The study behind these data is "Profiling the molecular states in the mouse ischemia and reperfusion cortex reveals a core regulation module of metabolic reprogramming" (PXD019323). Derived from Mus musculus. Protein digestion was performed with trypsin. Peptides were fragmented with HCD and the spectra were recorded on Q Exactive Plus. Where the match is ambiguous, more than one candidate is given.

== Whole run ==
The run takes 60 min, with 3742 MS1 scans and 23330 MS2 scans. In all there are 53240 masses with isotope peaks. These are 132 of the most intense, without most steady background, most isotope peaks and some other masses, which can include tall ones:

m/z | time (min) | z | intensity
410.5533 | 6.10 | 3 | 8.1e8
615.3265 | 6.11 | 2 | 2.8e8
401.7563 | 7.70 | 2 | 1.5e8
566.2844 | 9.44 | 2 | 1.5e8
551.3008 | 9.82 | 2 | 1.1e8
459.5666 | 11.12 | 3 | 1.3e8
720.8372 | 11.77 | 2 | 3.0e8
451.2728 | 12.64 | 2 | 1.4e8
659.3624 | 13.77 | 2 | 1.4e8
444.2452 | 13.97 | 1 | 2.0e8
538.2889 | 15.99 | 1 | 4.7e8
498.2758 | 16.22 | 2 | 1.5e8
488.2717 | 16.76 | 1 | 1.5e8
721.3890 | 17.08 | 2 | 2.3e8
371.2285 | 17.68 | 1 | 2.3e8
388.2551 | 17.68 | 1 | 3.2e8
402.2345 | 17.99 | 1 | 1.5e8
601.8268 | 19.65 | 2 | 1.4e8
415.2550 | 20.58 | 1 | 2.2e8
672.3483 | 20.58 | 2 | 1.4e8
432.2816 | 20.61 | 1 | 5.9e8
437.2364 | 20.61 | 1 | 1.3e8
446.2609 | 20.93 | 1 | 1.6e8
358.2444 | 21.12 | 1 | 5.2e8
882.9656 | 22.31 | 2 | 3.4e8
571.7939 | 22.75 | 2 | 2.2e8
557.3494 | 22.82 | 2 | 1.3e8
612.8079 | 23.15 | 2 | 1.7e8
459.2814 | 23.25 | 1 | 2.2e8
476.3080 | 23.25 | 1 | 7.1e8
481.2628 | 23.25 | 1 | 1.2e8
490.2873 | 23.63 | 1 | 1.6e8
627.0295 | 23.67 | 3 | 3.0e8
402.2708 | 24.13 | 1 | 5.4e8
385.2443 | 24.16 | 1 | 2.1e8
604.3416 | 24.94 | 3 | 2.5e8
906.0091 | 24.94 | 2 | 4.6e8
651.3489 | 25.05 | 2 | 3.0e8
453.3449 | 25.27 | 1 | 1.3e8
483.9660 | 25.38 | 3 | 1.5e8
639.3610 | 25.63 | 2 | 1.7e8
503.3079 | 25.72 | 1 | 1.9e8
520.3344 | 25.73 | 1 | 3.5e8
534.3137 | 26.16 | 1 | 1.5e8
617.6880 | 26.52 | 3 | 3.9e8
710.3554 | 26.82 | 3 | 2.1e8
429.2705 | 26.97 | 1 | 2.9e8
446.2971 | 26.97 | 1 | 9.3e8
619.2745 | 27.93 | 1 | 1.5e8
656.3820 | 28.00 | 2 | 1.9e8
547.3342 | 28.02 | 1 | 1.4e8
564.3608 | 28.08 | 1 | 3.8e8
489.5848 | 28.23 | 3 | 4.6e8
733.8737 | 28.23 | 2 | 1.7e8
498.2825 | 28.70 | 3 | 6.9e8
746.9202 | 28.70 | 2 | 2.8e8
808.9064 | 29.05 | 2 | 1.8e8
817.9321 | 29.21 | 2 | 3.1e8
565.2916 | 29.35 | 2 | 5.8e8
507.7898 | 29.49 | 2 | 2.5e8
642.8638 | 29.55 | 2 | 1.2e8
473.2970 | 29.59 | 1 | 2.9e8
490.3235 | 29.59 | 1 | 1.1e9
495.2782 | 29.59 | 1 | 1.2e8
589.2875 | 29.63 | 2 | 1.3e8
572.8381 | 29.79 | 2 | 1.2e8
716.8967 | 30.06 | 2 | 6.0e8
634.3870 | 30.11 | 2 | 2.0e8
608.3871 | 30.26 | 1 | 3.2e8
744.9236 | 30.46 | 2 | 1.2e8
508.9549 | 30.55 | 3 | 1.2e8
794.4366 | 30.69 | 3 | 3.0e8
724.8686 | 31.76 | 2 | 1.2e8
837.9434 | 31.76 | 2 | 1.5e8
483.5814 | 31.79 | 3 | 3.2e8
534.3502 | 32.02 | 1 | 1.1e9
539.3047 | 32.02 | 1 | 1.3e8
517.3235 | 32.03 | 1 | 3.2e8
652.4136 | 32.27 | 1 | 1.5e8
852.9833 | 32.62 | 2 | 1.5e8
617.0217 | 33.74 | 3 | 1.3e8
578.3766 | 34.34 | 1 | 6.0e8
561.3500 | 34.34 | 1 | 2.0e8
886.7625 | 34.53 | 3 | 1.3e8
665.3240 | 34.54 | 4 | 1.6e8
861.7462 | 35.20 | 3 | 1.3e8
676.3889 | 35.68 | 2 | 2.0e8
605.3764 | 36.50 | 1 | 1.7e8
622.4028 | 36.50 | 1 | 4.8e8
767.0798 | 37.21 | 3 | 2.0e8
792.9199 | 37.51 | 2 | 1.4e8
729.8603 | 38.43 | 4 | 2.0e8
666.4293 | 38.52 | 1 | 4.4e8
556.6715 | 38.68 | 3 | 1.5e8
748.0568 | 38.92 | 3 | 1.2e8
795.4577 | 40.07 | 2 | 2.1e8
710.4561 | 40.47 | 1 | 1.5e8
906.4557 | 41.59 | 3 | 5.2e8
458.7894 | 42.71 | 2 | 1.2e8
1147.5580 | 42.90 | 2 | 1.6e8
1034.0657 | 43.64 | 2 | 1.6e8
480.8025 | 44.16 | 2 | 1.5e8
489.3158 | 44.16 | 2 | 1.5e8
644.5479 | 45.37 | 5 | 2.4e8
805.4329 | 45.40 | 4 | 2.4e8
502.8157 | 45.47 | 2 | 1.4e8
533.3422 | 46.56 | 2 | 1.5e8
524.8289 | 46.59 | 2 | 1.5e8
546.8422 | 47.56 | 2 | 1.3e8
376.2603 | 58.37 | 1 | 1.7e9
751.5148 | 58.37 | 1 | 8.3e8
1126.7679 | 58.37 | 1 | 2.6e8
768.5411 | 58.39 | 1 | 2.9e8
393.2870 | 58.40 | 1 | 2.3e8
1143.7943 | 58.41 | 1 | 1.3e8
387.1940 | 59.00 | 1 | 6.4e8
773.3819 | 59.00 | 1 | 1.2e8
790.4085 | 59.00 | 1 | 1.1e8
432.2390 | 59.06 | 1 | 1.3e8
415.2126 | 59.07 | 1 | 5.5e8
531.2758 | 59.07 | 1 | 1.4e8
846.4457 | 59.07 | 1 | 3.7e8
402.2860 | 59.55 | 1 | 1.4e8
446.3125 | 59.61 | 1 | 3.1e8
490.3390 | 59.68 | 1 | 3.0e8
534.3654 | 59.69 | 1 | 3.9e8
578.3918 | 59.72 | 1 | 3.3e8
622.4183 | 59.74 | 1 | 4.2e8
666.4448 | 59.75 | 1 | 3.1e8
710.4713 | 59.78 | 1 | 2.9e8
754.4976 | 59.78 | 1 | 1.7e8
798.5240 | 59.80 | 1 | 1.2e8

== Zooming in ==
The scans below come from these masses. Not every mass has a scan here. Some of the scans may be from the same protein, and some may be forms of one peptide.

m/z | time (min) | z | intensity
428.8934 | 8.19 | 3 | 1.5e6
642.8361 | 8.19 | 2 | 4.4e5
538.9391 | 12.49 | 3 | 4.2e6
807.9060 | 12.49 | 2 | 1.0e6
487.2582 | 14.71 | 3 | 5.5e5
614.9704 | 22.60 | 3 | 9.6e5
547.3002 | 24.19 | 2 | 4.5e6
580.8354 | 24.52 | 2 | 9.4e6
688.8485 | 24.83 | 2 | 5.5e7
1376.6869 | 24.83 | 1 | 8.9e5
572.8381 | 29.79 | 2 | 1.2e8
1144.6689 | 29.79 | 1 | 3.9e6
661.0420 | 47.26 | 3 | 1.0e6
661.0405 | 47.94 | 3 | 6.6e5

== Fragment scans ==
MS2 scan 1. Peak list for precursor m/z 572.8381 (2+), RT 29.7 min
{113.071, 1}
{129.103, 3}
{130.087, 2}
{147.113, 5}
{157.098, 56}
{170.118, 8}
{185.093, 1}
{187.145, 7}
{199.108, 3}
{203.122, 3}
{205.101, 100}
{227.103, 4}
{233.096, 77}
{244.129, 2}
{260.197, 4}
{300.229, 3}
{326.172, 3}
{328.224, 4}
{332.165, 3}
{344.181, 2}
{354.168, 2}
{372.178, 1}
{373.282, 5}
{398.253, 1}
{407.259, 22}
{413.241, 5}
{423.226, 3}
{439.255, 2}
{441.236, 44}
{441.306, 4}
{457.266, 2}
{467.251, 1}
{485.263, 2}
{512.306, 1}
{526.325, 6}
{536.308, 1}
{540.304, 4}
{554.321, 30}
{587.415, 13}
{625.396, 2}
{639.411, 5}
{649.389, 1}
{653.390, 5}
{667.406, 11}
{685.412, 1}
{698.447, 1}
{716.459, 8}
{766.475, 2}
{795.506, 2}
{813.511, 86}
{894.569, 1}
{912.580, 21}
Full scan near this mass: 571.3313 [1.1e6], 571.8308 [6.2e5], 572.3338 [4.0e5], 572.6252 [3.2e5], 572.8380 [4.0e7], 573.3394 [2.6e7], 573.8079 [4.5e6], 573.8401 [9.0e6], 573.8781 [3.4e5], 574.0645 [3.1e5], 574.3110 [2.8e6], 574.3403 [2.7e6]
Identified fragments:
ion	m/z
y1	147.11
y2	260.20
y3	373.28
y4	587.42
y5	716.46
y6	813.51
y6^2+	407.26
y7	912.58
b2	233.10
b3	332.17
y1-H2O	129.10
y1-NH3	130.09
y5-H2O	698.45
y6-H2O	795.51
y6-H2O^2+	398.25
y7-H2O	894.57
a2	205.10
internal PE-CO	199.11
internal PE	227.10
internal K[hydroxyisobutyryl]L-CO	300.23
internal VPE	326.17
internal K[hydroxyisobutyryl]L	328.22
internal EK[hydroxyisobutyryl]	344.18
internal PEK[hydroxyisobutyryl]-H2O	423.23
internal EK[hydroxyisobutyryl]L-H2O	439.26
internal PEK[hydroxyisobutyryl]	441.24
internal K[hydroxyisobutyryl]LL	441.31
internal EK[hydroxyisobutyryl]L	457.27
internal VPEK[hydroxyisobutyryl]	540.30
internal PEK[hydroxyisobutyryl]L	554.32
internal PEK[hydroxyisobutyryl]LL	667.41
Ranking:
  TMVPEK[hydroxyisobutyryl]LLK, probability 90%
Protein: Clathrin coat assembly protein AP180 (Snap91, Q61548)

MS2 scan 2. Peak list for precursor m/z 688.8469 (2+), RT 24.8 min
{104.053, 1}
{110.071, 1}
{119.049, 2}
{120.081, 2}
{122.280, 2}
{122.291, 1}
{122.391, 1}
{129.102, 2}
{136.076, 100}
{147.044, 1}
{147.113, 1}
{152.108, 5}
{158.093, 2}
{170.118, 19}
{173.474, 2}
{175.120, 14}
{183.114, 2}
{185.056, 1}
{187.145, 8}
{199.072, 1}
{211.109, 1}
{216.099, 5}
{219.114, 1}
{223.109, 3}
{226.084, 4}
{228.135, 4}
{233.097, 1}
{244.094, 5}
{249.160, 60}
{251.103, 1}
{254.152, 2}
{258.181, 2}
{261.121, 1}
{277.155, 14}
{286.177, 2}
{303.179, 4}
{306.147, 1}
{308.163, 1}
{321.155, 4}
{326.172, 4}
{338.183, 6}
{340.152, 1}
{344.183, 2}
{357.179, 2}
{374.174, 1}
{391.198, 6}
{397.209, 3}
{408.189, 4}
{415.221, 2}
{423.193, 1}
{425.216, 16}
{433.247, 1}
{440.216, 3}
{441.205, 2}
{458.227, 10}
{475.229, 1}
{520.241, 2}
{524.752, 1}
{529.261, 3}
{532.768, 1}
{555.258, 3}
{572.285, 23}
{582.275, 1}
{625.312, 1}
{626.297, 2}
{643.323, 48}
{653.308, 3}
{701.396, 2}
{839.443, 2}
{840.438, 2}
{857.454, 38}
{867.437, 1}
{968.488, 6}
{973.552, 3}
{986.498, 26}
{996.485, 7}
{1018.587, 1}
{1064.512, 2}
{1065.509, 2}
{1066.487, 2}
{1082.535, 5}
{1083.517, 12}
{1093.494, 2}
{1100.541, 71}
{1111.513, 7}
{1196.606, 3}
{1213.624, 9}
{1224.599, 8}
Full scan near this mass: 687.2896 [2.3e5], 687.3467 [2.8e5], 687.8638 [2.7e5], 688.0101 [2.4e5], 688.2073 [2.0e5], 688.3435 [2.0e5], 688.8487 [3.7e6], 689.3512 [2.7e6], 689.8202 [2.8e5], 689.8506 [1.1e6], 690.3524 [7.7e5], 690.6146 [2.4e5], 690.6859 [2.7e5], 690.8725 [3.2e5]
Identified fragments:
ion	m/z
y1	175.12
y2	338.18
y3	425.22
y4	572.29
y5	643.32
y6	857.45
y7	986.50
y8	1100.54
y9	1213.62
b2	277.16
b3	391.20
b4	520.24
y1-NH3	158.09
y2-NH3	321.16
y3-NH3	408.19
y4-NH3	555.26
y5-H2O	625.31
y5-NH3	626.30
y6-H2O	839.44
y7-H2O	968.49
y8-H2O	1082.54
y8-NH3	1083.52
y9-NH3	1196.61
b3-NH3	374.17
a2	249.16
internal NE-CO	216.10
internal AF	219.11
internal SY-CO	223.11
internal NE-H2O	226.08
internal LN	228.14
internal NE	244.09
internal SY	251.10
internal K[hydroxyisobutyryl]A-CO	258.18
internal K[hydroxyisobutyryl]A	286.18
internal AFS	306.15
internal EK[hydroxyisobutyryl]-H2O	326.17
internal EK[hydroxyisobutyryl]	344.18
internal LNE	357.18
internal EK[hydroxyisobutyryl]A-H2O	397.21
internal EK[hydroxyisobutyryl]A	415.22
internal K[hydroxyisobutyryl]AF	433.25
internal NEK[hydroxyisobutyryl]-H2O	440.22
internal NEK[hydroxyisobutyryl]	458.23
internal NEK[hydroxyisobutyryl]A	529.26
Imm-F	120.08
Imm-Y	136.08
Ranking:
  YLNEK[hydroxyisobutyryl]AFSYR, probability 90%
Protein: Clathrin coat assembly protein AP180 (Snap91, Q61548)

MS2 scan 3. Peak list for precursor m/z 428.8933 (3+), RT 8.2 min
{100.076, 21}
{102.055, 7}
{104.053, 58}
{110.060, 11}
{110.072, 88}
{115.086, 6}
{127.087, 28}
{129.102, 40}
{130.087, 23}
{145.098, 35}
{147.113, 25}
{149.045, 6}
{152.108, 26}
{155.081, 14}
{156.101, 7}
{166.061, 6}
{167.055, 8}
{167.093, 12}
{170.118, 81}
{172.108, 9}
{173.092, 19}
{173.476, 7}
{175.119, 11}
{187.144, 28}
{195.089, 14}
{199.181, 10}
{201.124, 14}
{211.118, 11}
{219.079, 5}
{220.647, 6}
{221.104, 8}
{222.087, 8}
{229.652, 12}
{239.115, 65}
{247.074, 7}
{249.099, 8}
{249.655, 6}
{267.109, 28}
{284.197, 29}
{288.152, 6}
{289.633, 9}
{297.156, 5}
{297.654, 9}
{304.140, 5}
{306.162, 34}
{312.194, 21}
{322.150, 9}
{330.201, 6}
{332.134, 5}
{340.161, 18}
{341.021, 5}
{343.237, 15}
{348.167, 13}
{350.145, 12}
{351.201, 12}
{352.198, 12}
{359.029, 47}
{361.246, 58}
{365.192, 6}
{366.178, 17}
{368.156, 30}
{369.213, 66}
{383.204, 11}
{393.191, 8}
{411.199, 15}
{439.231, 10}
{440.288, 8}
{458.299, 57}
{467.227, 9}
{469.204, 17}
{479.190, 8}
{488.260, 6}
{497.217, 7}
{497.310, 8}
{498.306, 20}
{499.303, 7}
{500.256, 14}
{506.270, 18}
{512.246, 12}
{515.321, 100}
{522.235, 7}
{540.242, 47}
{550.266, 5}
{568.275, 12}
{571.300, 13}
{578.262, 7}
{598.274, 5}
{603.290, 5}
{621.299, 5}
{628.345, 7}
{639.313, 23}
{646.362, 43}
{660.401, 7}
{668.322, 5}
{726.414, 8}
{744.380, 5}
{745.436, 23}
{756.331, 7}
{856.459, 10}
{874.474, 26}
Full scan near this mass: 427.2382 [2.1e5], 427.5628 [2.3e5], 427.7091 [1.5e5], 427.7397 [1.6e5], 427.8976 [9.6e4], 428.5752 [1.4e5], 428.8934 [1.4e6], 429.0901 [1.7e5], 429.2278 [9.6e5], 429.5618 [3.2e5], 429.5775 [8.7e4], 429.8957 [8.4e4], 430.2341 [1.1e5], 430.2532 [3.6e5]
Identified fragments:
ion	m/z
y1	147.11
y2	361.25
y3	458.30
y3^2+	229.65
y4	515.32
y5	646.36
y6	745.44
y7	874.47
y8^2+	506.27
b2	173.09
b4	411.20
b5	540.24
b6	639.31
y1-H2O	129.10
y1-NH3	130.09
y2-H2O	343.24
y3-H2O	440.29
y4-H2O	497.31
y7-H2O	856.46
b2-H2O	155.08
b4-H2O	393.19
b5-H2O	522.24
b6-H2O	621.30
a2	145.10
a4	383.20
a5	512.25
internal TTH-H2O	322.15
internal TTH	340.16
internal HEV-H2O	348.17
internal THE-H2O	350.15
internal HEV	366.18
internal THE	368.16
internal GPK[hydroxyisobutyryl]	369.21
internal THEV	467.23
internal TTHE	469.20
internal HEVM	497.22
internal MGPK[hydroxyisobutyryl]	500.26
Imm-E	102.06
Imm-M	104.05
Imm-H	110.07
Ranking:
  ATTHEVMGPK[hydroxyisobutyryl]K, probability 90%
Protein: Clathrin coat assembly protein AP180 (Snap91, Q61548)

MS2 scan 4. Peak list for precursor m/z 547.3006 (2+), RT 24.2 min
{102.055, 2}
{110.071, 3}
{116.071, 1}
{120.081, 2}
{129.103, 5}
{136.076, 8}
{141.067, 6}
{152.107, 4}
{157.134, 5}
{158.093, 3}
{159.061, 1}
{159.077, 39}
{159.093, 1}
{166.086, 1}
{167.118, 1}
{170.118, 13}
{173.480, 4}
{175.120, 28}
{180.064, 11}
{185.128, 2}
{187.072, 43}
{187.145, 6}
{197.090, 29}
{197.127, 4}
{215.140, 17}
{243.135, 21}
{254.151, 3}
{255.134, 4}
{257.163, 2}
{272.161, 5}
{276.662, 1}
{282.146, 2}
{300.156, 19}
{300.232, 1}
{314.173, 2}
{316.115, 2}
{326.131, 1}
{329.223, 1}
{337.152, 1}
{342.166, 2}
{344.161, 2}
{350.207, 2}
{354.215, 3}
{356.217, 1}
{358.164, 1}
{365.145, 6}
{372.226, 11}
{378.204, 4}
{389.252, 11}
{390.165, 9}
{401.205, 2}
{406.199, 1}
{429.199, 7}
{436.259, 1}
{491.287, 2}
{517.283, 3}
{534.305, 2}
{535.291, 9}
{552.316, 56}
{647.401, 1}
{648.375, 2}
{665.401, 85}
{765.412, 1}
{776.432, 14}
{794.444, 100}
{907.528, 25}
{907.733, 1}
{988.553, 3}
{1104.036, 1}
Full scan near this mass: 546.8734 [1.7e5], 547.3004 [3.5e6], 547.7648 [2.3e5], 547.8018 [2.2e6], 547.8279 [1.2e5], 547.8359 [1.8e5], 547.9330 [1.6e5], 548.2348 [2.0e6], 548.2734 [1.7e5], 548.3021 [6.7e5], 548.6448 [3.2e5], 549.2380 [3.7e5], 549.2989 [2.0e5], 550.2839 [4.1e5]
Identified fragments:
ion	m/z
y1	175.12
y2	389.25
y3	552.32
y4	665.40
y5	794.44
y6	907.53
b2	187.07
b3	300.16
b4	429.20
y1-NH3	158.09
y2-NH3	372.23
y3-H2O	534.31
y3-NH3	535.29
y4-NH3	648.38
y5-H2O	776.43
b3-H2O	282.15
a2	159.08
a3	272.16
a4	401.21
internal AL-CO	157.13
internal AL	185.13
internal LE-CO	215.14
internal LE	243.14
internal ALE	314.17
internal YK[hydroxyisobutyryl]-CO	350.21
internal LEI	356.22
internal YK[hydroxyisobutyryl]	378.20
internal EIY	406.20
internal IYK[hydroxyisobutyryl]	491.29
Imm-E	102.06
Imm-Y	136.08
Ranking:
  DALEIYK[hydroxyisobutyryl]R, probability 90%
Protein: Clathrin coat assembly protein AP180 (Snap91, Q61548)

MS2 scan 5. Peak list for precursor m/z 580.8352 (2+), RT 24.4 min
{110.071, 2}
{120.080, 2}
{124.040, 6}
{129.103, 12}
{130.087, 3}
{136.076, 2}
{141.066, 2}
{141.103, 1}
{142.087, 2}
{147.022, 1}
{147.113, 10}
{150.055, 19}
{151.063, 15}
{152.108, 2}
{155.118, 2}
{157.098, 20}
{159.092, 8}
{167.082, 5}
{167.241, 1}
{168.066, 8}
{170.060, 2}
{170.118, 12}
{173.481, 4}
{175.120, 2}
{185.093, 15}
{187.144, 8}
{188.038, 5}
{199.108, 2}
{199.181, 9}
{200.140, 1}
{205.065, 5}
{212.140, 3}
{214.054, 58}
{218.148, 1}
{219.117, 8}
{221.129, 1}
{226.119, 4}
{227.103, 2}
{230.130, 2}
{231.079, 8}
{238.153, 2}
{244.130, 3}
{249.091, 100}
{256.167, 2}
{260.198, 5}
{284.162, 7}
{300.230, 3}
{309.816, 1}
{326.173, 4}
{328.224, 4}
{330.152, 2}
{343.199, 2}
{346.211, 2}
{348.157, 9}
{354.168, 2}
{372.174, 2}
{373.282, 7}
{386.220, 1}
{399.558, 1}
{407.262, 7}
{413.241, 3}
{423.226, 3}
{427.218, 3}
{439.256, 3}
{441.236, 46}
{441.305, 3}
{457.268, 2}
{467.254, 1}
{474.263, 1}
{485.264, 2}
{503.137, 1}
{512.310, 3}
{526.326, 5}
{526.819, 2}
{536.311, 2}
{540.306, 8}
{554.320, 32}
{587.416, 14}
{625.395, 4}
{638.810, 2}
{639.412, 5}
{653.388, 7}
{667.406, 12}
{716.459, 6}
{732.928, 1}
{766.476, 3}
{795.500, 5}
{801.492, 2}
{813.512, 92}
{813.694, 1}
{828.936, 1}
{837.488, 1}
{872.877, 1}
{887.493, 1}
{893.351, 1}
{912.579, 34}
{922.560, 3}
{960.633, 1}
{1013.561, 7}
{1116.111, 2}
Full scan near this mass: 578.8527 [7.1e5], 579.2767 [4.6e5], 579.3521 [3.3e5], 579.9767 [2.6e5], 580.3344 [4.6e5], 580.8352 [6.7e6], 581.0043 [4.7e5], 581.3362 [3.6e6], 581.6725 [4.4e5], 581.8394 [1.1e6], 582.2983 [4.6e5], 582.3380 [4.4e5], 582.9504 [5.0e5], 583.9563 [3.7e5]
Relative to scan 1, the neutral mass is about 15.99 Da heavier. Recurring here: that scan's y1, y2, y3, y4, y5, y6, y6^2+ and y7. Shifted by that mass: that scan's b2 to 249.09, b3 to 348.16.
Identified fragments:
ion	m/z
y1	147.11
y2	260.20
y3	373.28
y4	587.42
y5	716.46
y6	813.51
y6^2+	407.26
y7	912.58
b2	249.09
b3	348.16
y1-H2O	129.10
y1-NH3	130.09
y6-H2O	795.50
b2-CH4SO	185.09
b2-H2O	231.08
b3-CH4SO	284.16
b3-H2O	330.15
internal VPE	326.17
internal PEK[hydroxyisobutyryl]-H2O	423.23
internal EK[hydroxyisobutyryl]L-H2O	439.26
internal PEK[hydroxyisobutyryl]	441.24
internal EK[hydroxyisobutyryl]L	457.27
internal VPEK[hydroxyisobutyryl]	540.31
internal PEK[hydroxyisobutyryl]L	554.32
internal PEK[hydroxyisobutyryl]LL	667.41
Ranking:
  TM[Oxidation]VPEK[hydroxyisobutyryl]LLK, probability 90%
Protein: Clathrin coat assembly protein AP180 (Snap91, Q61548)

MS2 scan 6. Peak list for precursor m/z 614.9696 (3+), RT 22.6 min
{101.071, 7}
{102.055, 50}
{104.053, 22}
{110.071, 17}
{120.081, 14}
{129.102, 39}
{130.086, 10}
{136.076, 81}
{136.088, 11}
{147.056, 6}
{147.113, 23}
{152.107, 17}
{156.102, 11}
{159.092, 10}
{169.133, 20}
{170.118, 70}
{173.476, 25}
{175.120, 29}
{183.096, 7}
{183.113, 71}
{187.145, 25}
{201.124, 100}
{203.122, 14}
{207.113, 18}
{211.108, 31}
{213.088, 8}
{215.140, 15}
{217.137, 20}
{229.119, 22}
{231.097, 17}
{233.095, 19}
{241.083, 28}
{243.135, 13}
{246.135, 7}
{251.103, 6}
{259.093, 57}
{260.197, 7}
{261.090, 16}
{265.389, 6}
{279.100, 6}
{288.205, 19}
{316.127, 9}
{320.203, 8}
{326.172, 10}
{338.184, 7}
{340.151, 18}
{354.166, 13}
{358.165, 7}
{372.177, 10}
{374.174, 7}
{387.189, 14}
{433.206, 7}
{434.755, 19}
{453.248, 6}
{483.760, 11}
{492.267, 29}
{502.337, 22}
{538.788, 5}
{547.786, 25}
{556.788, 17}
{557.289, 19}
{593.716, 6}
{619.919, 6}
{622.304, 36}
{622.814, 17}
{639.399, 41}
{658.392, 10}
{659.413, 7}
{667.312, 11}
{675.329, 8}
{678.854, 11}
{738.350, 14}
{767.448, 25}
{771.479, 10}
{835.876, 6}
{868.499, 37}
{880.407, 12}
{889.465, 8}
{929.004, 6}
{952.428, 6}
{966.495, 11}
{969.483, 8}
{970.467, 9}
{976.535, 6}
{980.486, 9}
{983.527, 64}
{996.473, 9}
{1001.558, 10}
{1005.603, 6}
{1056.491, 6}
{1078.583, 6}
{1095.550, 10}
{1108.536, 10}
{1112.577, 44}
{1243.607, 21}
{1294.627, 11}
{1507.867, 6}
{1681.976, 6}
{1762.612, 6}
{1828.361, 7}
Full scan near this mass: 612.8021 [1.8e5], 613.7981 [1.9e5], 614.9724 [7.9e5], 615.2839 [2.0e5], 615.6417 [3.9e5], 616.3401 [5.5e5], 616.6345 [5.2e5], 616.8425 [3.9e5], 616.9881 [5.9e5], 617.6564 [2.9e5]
Identified fragments:
ion	m/z
y1	175.12
y2	288.21
y3	502.34
y4	639.40
y4^2+	320.20
y5	767.45
y6	868.50
y6^2+	434.76
y7	983.53
y7^2+	492.27
y8	1112.58
y8^2+	556.79
y9	1243.61
y9^2+	622.30
y10^2+	678.85
b2	229.12
b3	358.17
y7-NH3	966.50
y7-NH3^2+	483.76
y8-NH3	1095.55
y8-H2O^2+	547.79
b2-H2O	211.11
b3-H2O	340.15
a1	102.06
a2	201.12
internal EL-CO	215.14
internal EE-CO	231.10
internal ME-CO	233.10
internal EE-H2O	241.08
internal EL	243.14
internal EE	259.09
internal ME	261.09
internal EEL-H2O	354.17
internal EEL	372.18
internal ELM	374.17
Imm-Q	101.07
Imm-M	104.05
Imm-H	110.07
y8^2+ isotope	557.29
Ranking:
  EVEELMEDTQHK[hydroxyisobutyryl]LR, probability 90%
Protein: Dickkopf-related protein 3 (Dkk3, Q9QUN9)

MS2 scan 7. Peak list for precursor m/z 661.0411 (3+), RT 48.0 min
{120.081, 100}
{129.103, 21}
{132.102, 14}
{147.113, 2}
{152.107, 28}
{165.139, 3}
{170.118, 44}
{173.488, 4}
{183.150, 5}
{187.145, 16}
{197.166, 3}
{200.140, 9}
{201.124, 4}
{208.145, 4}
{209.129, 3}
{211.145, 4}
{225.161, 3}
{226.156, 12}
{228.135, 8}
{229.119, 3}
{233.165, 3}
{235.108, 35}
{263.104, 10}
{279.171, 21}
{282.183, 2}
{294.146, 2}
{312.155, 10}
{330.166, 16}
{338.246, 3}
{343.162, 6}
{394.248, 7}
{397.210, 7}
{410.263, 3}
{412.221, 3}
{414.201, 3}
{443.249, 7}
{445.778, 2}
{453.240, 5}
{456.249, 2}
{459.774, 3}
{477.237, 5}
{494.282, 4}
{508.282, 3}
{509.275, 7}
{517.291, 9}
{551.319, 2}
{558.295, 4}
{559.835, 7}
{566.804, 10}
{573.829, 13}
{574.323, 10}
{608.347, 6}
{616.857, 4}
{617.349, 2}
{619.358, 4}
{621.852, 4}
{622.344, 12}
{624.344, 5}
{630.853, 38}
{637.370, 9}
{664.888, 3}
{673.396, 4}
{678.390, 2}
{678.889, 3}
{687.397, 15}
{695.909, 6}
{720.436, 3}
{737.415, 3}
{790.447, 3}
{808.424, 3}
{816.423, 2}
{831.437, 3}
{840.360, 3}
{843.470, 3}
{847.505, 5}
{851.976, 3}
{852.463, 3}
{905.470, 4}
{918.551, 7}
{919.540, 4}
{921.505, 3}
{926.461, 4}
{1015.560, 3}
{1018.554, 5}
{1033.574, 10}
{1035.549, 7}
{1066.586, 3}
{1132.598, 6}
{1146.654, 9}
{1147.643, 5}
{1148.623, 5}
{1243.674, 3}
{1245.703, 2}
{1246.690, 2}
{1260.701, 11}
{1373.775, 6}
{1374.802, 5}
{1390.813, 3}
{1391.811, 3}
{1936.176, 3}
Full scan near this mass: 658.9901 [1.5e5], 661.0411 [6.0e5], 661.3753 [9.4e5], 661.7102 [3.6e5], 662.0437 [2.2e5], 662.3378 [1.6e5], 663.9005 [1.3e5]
Identified fragments:
ion	m/z
y1	132.10
y2	279.17
y10^2+	624.34
b2	226.16
b4	394.25
b6	637.37
b8	847.51
b9	918.55
b9^2+	459.77
b10	1033.57
b10^2+	517.29
b11	1146.65
b11^2+	573.83
b12	1260.70
b12^2+	630.85
b13	1373.78
b13^2+	687.40
b15^2+	851.98
b2-H2O	208.15
b2-NH3	209.13
b6-H2O	619.36
b10-H2O	1015.56
b10-H2O^2+	508.28
b12-NH3	1243.67
b12-H2O^2+	621.85
b12-NH3^2+	622.34
b13-H2O^2+	678.39
b13-NH3^2+	678.89
b15-NH3^2+	843.47
internal PL-CO	183.15
internal AK	200.14
internal DL-CO	201.12
internal PL	211.15
internal LN	228.14
internal DL	229.12
internal DF-CO	235.11
internal DF	263.10
internal PLA	282.18
internal K[hydroxyisobutyryl]D	330.17
internal DLN	343.16
internal DPLA	397.21
internal PAKD	412.22
internal ADLN	414.20
internal IK[hydroxyisobutyryl]D	443.25
internal DLNI	456.25
internal K[hydroxyisobutyryl]DF	477.24
internal PPAKD	509.28
Imm-F	120.08
Ranking:
  KPPAKDPLADLNIK[hydroxyisobutyryl]DFL, probability 90%
Protein: Clathrin coat assembly protein AP180 (Snap91, Q61548)

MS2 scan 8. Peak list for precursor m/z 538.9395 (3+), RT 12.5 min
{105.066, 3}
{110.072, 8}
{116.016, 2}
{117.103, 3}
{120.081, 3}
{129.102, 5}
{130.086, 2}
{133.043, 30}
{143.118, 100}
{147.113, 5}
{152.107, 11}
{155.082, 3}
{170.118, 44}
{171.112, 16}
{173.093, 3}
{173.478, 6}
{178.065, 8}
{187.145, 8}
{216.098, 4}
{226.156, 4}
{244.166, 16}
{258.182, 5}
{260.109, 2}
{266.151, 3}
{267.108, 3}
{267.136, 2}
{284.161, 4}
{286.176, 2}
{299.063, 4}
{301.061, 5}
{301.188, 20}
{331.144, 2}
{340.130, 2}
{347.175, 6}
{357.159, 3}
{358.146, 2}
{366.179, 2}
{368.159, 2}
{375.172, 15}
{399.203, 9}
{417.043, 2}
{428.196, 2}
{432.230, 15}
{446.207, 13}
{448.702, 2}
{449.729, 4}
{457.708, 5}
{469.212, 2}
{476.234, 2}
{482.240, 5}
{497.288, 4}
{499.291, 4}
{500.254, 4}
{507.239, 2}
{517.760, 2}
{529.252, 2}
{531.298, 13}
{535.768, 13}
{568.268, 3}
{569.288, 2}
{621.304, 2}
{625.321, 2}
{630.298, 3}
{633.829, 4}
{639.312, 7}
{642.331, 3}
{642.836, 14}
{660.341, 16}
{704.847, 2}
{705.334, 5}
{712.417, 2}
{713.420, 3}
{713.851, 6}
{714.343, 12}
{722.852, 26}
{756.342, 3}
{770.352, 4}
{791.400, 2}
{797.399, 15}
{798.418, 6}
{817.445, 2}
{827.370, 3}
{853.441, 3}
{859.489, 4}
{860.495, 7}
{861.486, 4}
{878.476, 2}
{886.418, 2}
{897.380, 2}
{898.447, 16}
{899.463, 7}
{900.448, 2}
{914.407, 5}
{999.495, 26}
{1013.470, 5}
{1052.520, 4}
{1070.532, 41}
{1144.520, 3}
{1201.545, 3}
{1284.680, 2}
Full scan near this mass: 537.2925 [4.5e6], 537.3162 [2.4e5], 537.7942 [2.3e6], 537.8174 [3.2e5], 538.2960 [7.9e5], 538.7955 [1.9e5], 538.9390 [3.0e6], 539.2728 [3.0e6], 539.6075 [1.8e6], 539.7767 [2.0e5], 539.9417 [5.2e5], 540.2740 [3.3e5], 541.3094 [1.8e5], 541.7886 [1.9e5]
Identified fragments:
ion	m/z
y1	147.11
y2	244.17
y3	301.19
y4	432.23
y5	531.30
y5^2+	266.15
y6	660.34
y7	797.40
y7^2+	399.20
y8	898.45
y8^2+	449.73
y9	999.50
y9^2+	500.25
y10	1070.53
y10^2+	535.77
y11^2+	642.84
y12^2+	722.85
y12^3+	482.24
b2	171.11
b3	331.14
y1-H2O	129.10
y1-NH3	130.09
y2-H2O	226.16
y3-NH3	284.16
y6-H2O	642.33
y10-H2O	1052.52
y11-H2O^2+	633.83
y12-H2O^2+	713.85
y12-NH3^2+	714.34
a2	143.12
internal GP	155.08
internal AT	173.09
internal K[hydroxyisobutyryl]A-CO	258.18
internal VC[Carbamidomethyl]	260.11
internal HE	267.11
internal K[hydroxyisobutyryl]A	286.18
internal C[Carbamidomethyl]K[hydroxyisobutyryl]-CO	347.18
internal HEV	366.18
internal THE	368.16
internal C[Carbamidomethyl]K[hydroxyisobutyryl]	375.17
internal C[Carbamidomethyl]K[hydroxyisobutyryl]A	446.21
Imm-H	110.07
Imm-C(cam)	133.04
Ranking:
  AVC[Carbamidomethyl]K[hydroxyisobutyryl]ATTHEVMGPK, probability 90%
Protein: Clathrin coat assembly protein AP180 (Snap91, Q61548)

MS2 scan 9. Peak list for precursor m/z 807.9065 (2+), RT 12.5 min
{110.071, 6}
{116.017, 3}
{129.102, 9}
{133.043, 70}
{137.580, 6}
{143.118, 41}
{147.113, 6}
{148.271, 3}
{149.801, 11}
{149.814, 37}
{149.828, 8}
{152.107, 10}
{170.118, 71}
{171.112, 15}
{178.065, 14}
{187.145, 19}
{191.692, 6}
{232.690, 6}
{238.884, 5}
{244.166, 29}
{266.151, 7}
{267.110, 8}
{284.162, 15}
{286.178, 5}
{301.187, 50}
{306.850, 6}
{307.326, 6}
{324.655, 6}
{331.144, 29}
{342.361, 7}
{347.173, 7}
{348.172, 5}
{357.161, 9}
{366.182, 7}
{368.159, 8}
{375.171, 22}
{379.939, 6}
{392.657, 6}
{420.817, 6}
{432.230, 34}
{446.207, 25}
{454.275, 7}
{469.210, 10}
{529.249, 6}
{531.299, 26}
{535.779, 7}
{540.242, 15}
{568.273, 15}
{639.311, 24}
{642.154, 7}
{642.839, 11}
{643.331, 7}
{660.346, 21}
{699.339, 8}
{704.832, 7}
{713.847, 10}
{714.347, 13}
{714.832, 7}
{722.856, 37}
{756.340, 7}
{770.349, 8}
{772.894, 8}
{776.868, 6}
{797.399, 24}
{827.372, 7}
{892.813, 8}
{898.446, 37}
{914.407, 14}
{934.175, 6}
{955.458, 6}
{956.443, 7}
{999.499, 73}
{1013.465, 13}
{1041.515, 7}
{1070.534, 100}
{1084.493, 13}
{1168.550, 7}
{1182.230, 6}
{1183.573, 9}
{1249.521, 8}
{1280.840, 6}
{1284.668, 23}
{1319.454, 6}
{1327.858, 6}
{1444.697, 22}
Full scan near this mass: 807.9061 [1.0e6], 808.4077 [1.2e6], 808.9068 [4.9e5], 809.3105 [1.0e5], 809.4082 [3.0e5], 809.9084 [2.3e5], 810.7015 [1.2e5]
Same neutral mass as scan 8, in a different charge state and at about the same time. Shared peaks include that scan's y6, y7, y8, y9, y10, y10^2+, y11^2+ and y12^2+.
Identified fragments:
ion	m/z
y1	147.11
y2	244.17
y3	301.19
y4	432.23
y5	531.30
y6	660.35
y7	797.40
y8	898.45
y9	999.50
y10	1070.53
y10^2+	535.78
y11	1284.67
y11^2+	642.84
y12	1444.70
y12^2+	722.86
b2	171.11
b3	331.14
b8	955.46
b9	1084.49
b10	1183.57
y1-H2O	129.10
y3-NH3	284.16
y12-H2O^2+	713.85
y12-NH3^2+	714.35
b6-H2O	699.34
a2	143.12
internal HE	267.11
internal K[hydroxyisobutyryl]A	286.18
internal C[Carbamidomethyl]K[hydroxyisobutyryl]-CO	347.17
internal THE	368.16
internal C[Carbamidomethyl]K[hydroxyisobutyryl]	375.17
internal C[Carbamidomethyl]K[hydroxyisobutyryl]A	446.21
Imm-H	110.07
Imm-C(cam)	133.04
Ranking:
  AVC[Carbamidomethyl]K[hydroxyisobutyryl]ATTHEVMGPK, probability 90%
Protein: Clathrin coat assembly protein AP180 (Snap91, Q61548)

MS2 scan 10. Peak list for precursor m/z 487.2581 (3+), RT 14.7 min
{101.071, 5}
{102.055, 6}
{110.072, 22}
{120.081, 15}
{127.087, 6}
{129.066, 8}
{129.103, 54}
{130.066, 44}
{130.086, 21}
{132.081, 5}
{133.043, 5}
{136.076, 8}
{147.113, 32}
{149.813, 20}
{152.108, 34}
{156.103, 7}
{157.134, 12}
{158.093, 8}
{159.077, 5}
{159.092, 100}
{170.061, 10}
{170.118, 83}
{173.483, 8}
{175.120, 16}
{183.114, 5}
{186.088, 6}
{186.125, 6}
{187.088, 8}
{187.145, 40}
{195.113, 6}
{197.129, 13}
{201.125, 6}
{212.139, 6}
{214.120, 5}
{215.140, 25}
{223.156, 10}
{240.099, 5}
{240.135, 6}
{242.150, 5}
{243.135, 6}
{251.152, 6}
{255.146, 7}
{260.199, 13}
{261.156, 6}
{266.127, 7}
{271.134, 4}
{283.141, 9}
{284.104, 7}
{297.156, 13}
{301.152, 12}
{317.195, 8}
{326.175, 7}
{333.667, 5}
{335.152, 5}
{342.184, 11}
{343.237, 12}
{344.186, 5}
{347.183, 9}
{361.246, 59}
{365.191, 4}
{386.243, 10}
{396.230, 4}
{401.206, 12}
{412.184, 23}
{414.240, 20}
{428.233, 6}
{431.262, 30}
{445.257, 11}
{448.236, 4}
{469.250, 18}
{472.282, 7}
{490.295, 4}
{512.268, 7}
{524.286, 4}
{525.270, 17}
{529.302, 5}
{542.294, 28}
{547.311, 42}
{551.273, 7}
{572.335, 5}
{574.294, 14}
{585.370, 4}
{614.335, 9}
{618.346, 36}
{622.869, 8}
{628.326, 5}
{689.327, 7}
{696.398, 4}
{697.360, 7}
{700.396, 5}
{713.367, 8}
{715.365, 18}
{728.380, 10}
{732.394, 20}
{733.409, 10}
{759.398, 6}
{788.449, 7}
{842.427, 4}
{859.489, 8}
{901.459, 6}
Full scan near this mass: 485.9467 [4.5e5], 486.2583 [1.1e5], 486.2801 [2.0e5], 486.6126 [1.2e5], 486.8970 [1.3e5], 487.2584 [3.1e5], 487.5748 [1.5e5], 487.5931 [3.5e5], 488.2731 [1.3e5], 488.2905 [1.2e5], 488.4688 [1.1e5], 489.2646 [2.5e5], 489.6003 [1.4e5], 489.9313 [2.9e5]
Identified fragments:
ion	m/z
y1	147.11
y2	361.25
y3	490.30
y4	547.31
y5	618.35
y6	732.39
b2	186.13
b3	301.15
b4	414.24
b5	542.29
b6	728.38
b7	842.43
y1-H2O	129.10
y1-NH3	130.09
y2-H2O	343.24
y3-H2O	472.28
y4-H2O	529.30
y6-NH3	715.37
y7-NH3	901.46
b3-H2O	283.14
b4-H2O	396.23
b5-H2O	524.29
b5-NH3	525.27
a4	386.24
internal GEK[hydroxyisobutyryl]	401.21
internal LQW	428.23
Imm-Q	101.07
Imm-E	102.06
Imm-W	159.09
Ranking:
  KGDLQWNAGEK[hydroxyisobutyryl]K, probability 90%
Protein: Clathrin coat assembly protein AP180 (Snap91, Q61548)

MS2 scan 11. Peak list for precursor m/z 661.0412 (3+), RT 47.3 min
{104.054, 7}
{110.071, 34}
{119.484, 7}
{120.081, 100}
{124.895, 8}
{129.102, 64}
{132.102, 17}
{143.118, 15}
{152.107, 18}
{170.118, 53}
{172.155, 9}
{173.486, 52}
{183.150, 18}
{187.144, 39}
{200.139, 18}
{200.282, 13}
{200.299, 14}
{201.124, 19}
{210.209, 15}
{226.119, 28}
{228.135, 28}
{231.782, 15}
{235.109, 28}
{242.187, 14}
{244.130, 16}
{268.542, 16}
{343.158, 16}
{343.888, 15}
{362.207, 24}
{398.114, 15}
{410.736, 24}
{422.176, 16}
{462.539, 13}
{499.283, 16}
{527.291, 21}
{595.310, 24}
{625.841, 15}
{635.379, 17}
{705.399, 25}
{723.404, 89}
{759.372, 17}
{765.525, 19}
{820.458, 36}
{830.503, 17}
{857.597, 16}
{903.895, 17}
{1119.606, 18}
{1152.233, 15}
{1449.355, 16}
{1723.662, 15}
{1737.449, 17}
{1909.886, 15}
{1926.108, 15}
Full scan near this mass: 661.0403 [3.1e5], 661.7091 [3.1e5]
Identified fragments:
ion	m/z
y1	132.10
y5	635.38
b6	723.40
b6^2+	362.21
b7	820.46
b7^2+	410.74
b10	1119.61
b6-H2O	705.40
internal PPAK[hydroxyisobutyryl]D	595.31
Imm-F	120.08
Ranking:
  KPPAK[hydroxyisobutyryl]DPLADLNIKDFL, probability 35%
  another sequence or form, probability 65%
Protein: Clathrin coat assembly protein AP180 (Snap91, Q61548), if the peptide is right

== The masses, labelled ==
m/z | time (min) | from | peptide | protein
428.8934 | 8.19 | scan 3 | ATTHEVMGPK[hydroxyisobutyryl]K | Snap91
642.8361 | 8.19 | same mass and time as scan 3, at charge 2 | ATTHEVMGPK[hydroxyisobutyryl]K | Snap91
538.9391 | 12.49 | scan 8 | AVC[Carbamidomethyl]K[hydroxyisobutyryl]ATTHEVMGPK | Snap91
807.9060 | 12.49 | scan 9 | AVC[Carbamidomethyl]K[hydroxyisobutyryl]ATTHEVMGPK | Snap91
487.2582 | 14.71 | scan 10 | KGDLQWNAGEK[hydroxyisobutyryl]K | Snap91
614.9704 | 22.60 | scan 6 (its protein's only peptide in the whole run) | EVEELMEDTQHK[hydroxyisobutyryl]LR | Dkk3 (rests on one peptide)
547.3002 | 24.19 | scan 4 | DALEIYK[hydroxyisobutyryl]R | Snap91
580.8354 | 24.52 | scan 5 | TM[Oxidation]VPEK[hydroxyisobutyryl]LLK | Snap91
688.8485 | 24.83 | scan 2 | YLNEK[hydroxyisobutyryl]AFSYR | Snap91
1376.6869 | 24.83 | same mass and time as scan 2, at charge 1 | YLNEK[hydroxyisobutyryl]AFSYR | Snap91
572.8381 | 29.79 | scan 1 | TMVPEK[hydroxyisobutyryl]LLK | Snap91
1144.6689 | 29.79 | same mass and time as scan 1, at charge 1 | TMVPEK[hydroxyisobutyryl]LLK | Snap91
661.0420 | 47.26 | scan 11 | KPPAK[hydroxyisobutyryl]DPLADLNIKDFL (only a guess) | Snap91, if the peptide is right
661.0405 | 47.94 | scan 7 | KPPAKDPLADLNIK[hydroxyisobutyryl]DFL | Snap91

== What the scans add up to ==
- Scans 1, 2, 3, 4, 5, 7, 8, 9 and 10: 7 peptides of Clathrin coat assembly protein AP180 (Snap91, Q61548). These scans cover residues 25-39, 130-139, 158-166, 232-239, 775-786 and 885-901 of its 901 residues. Scan 11 may belong here too.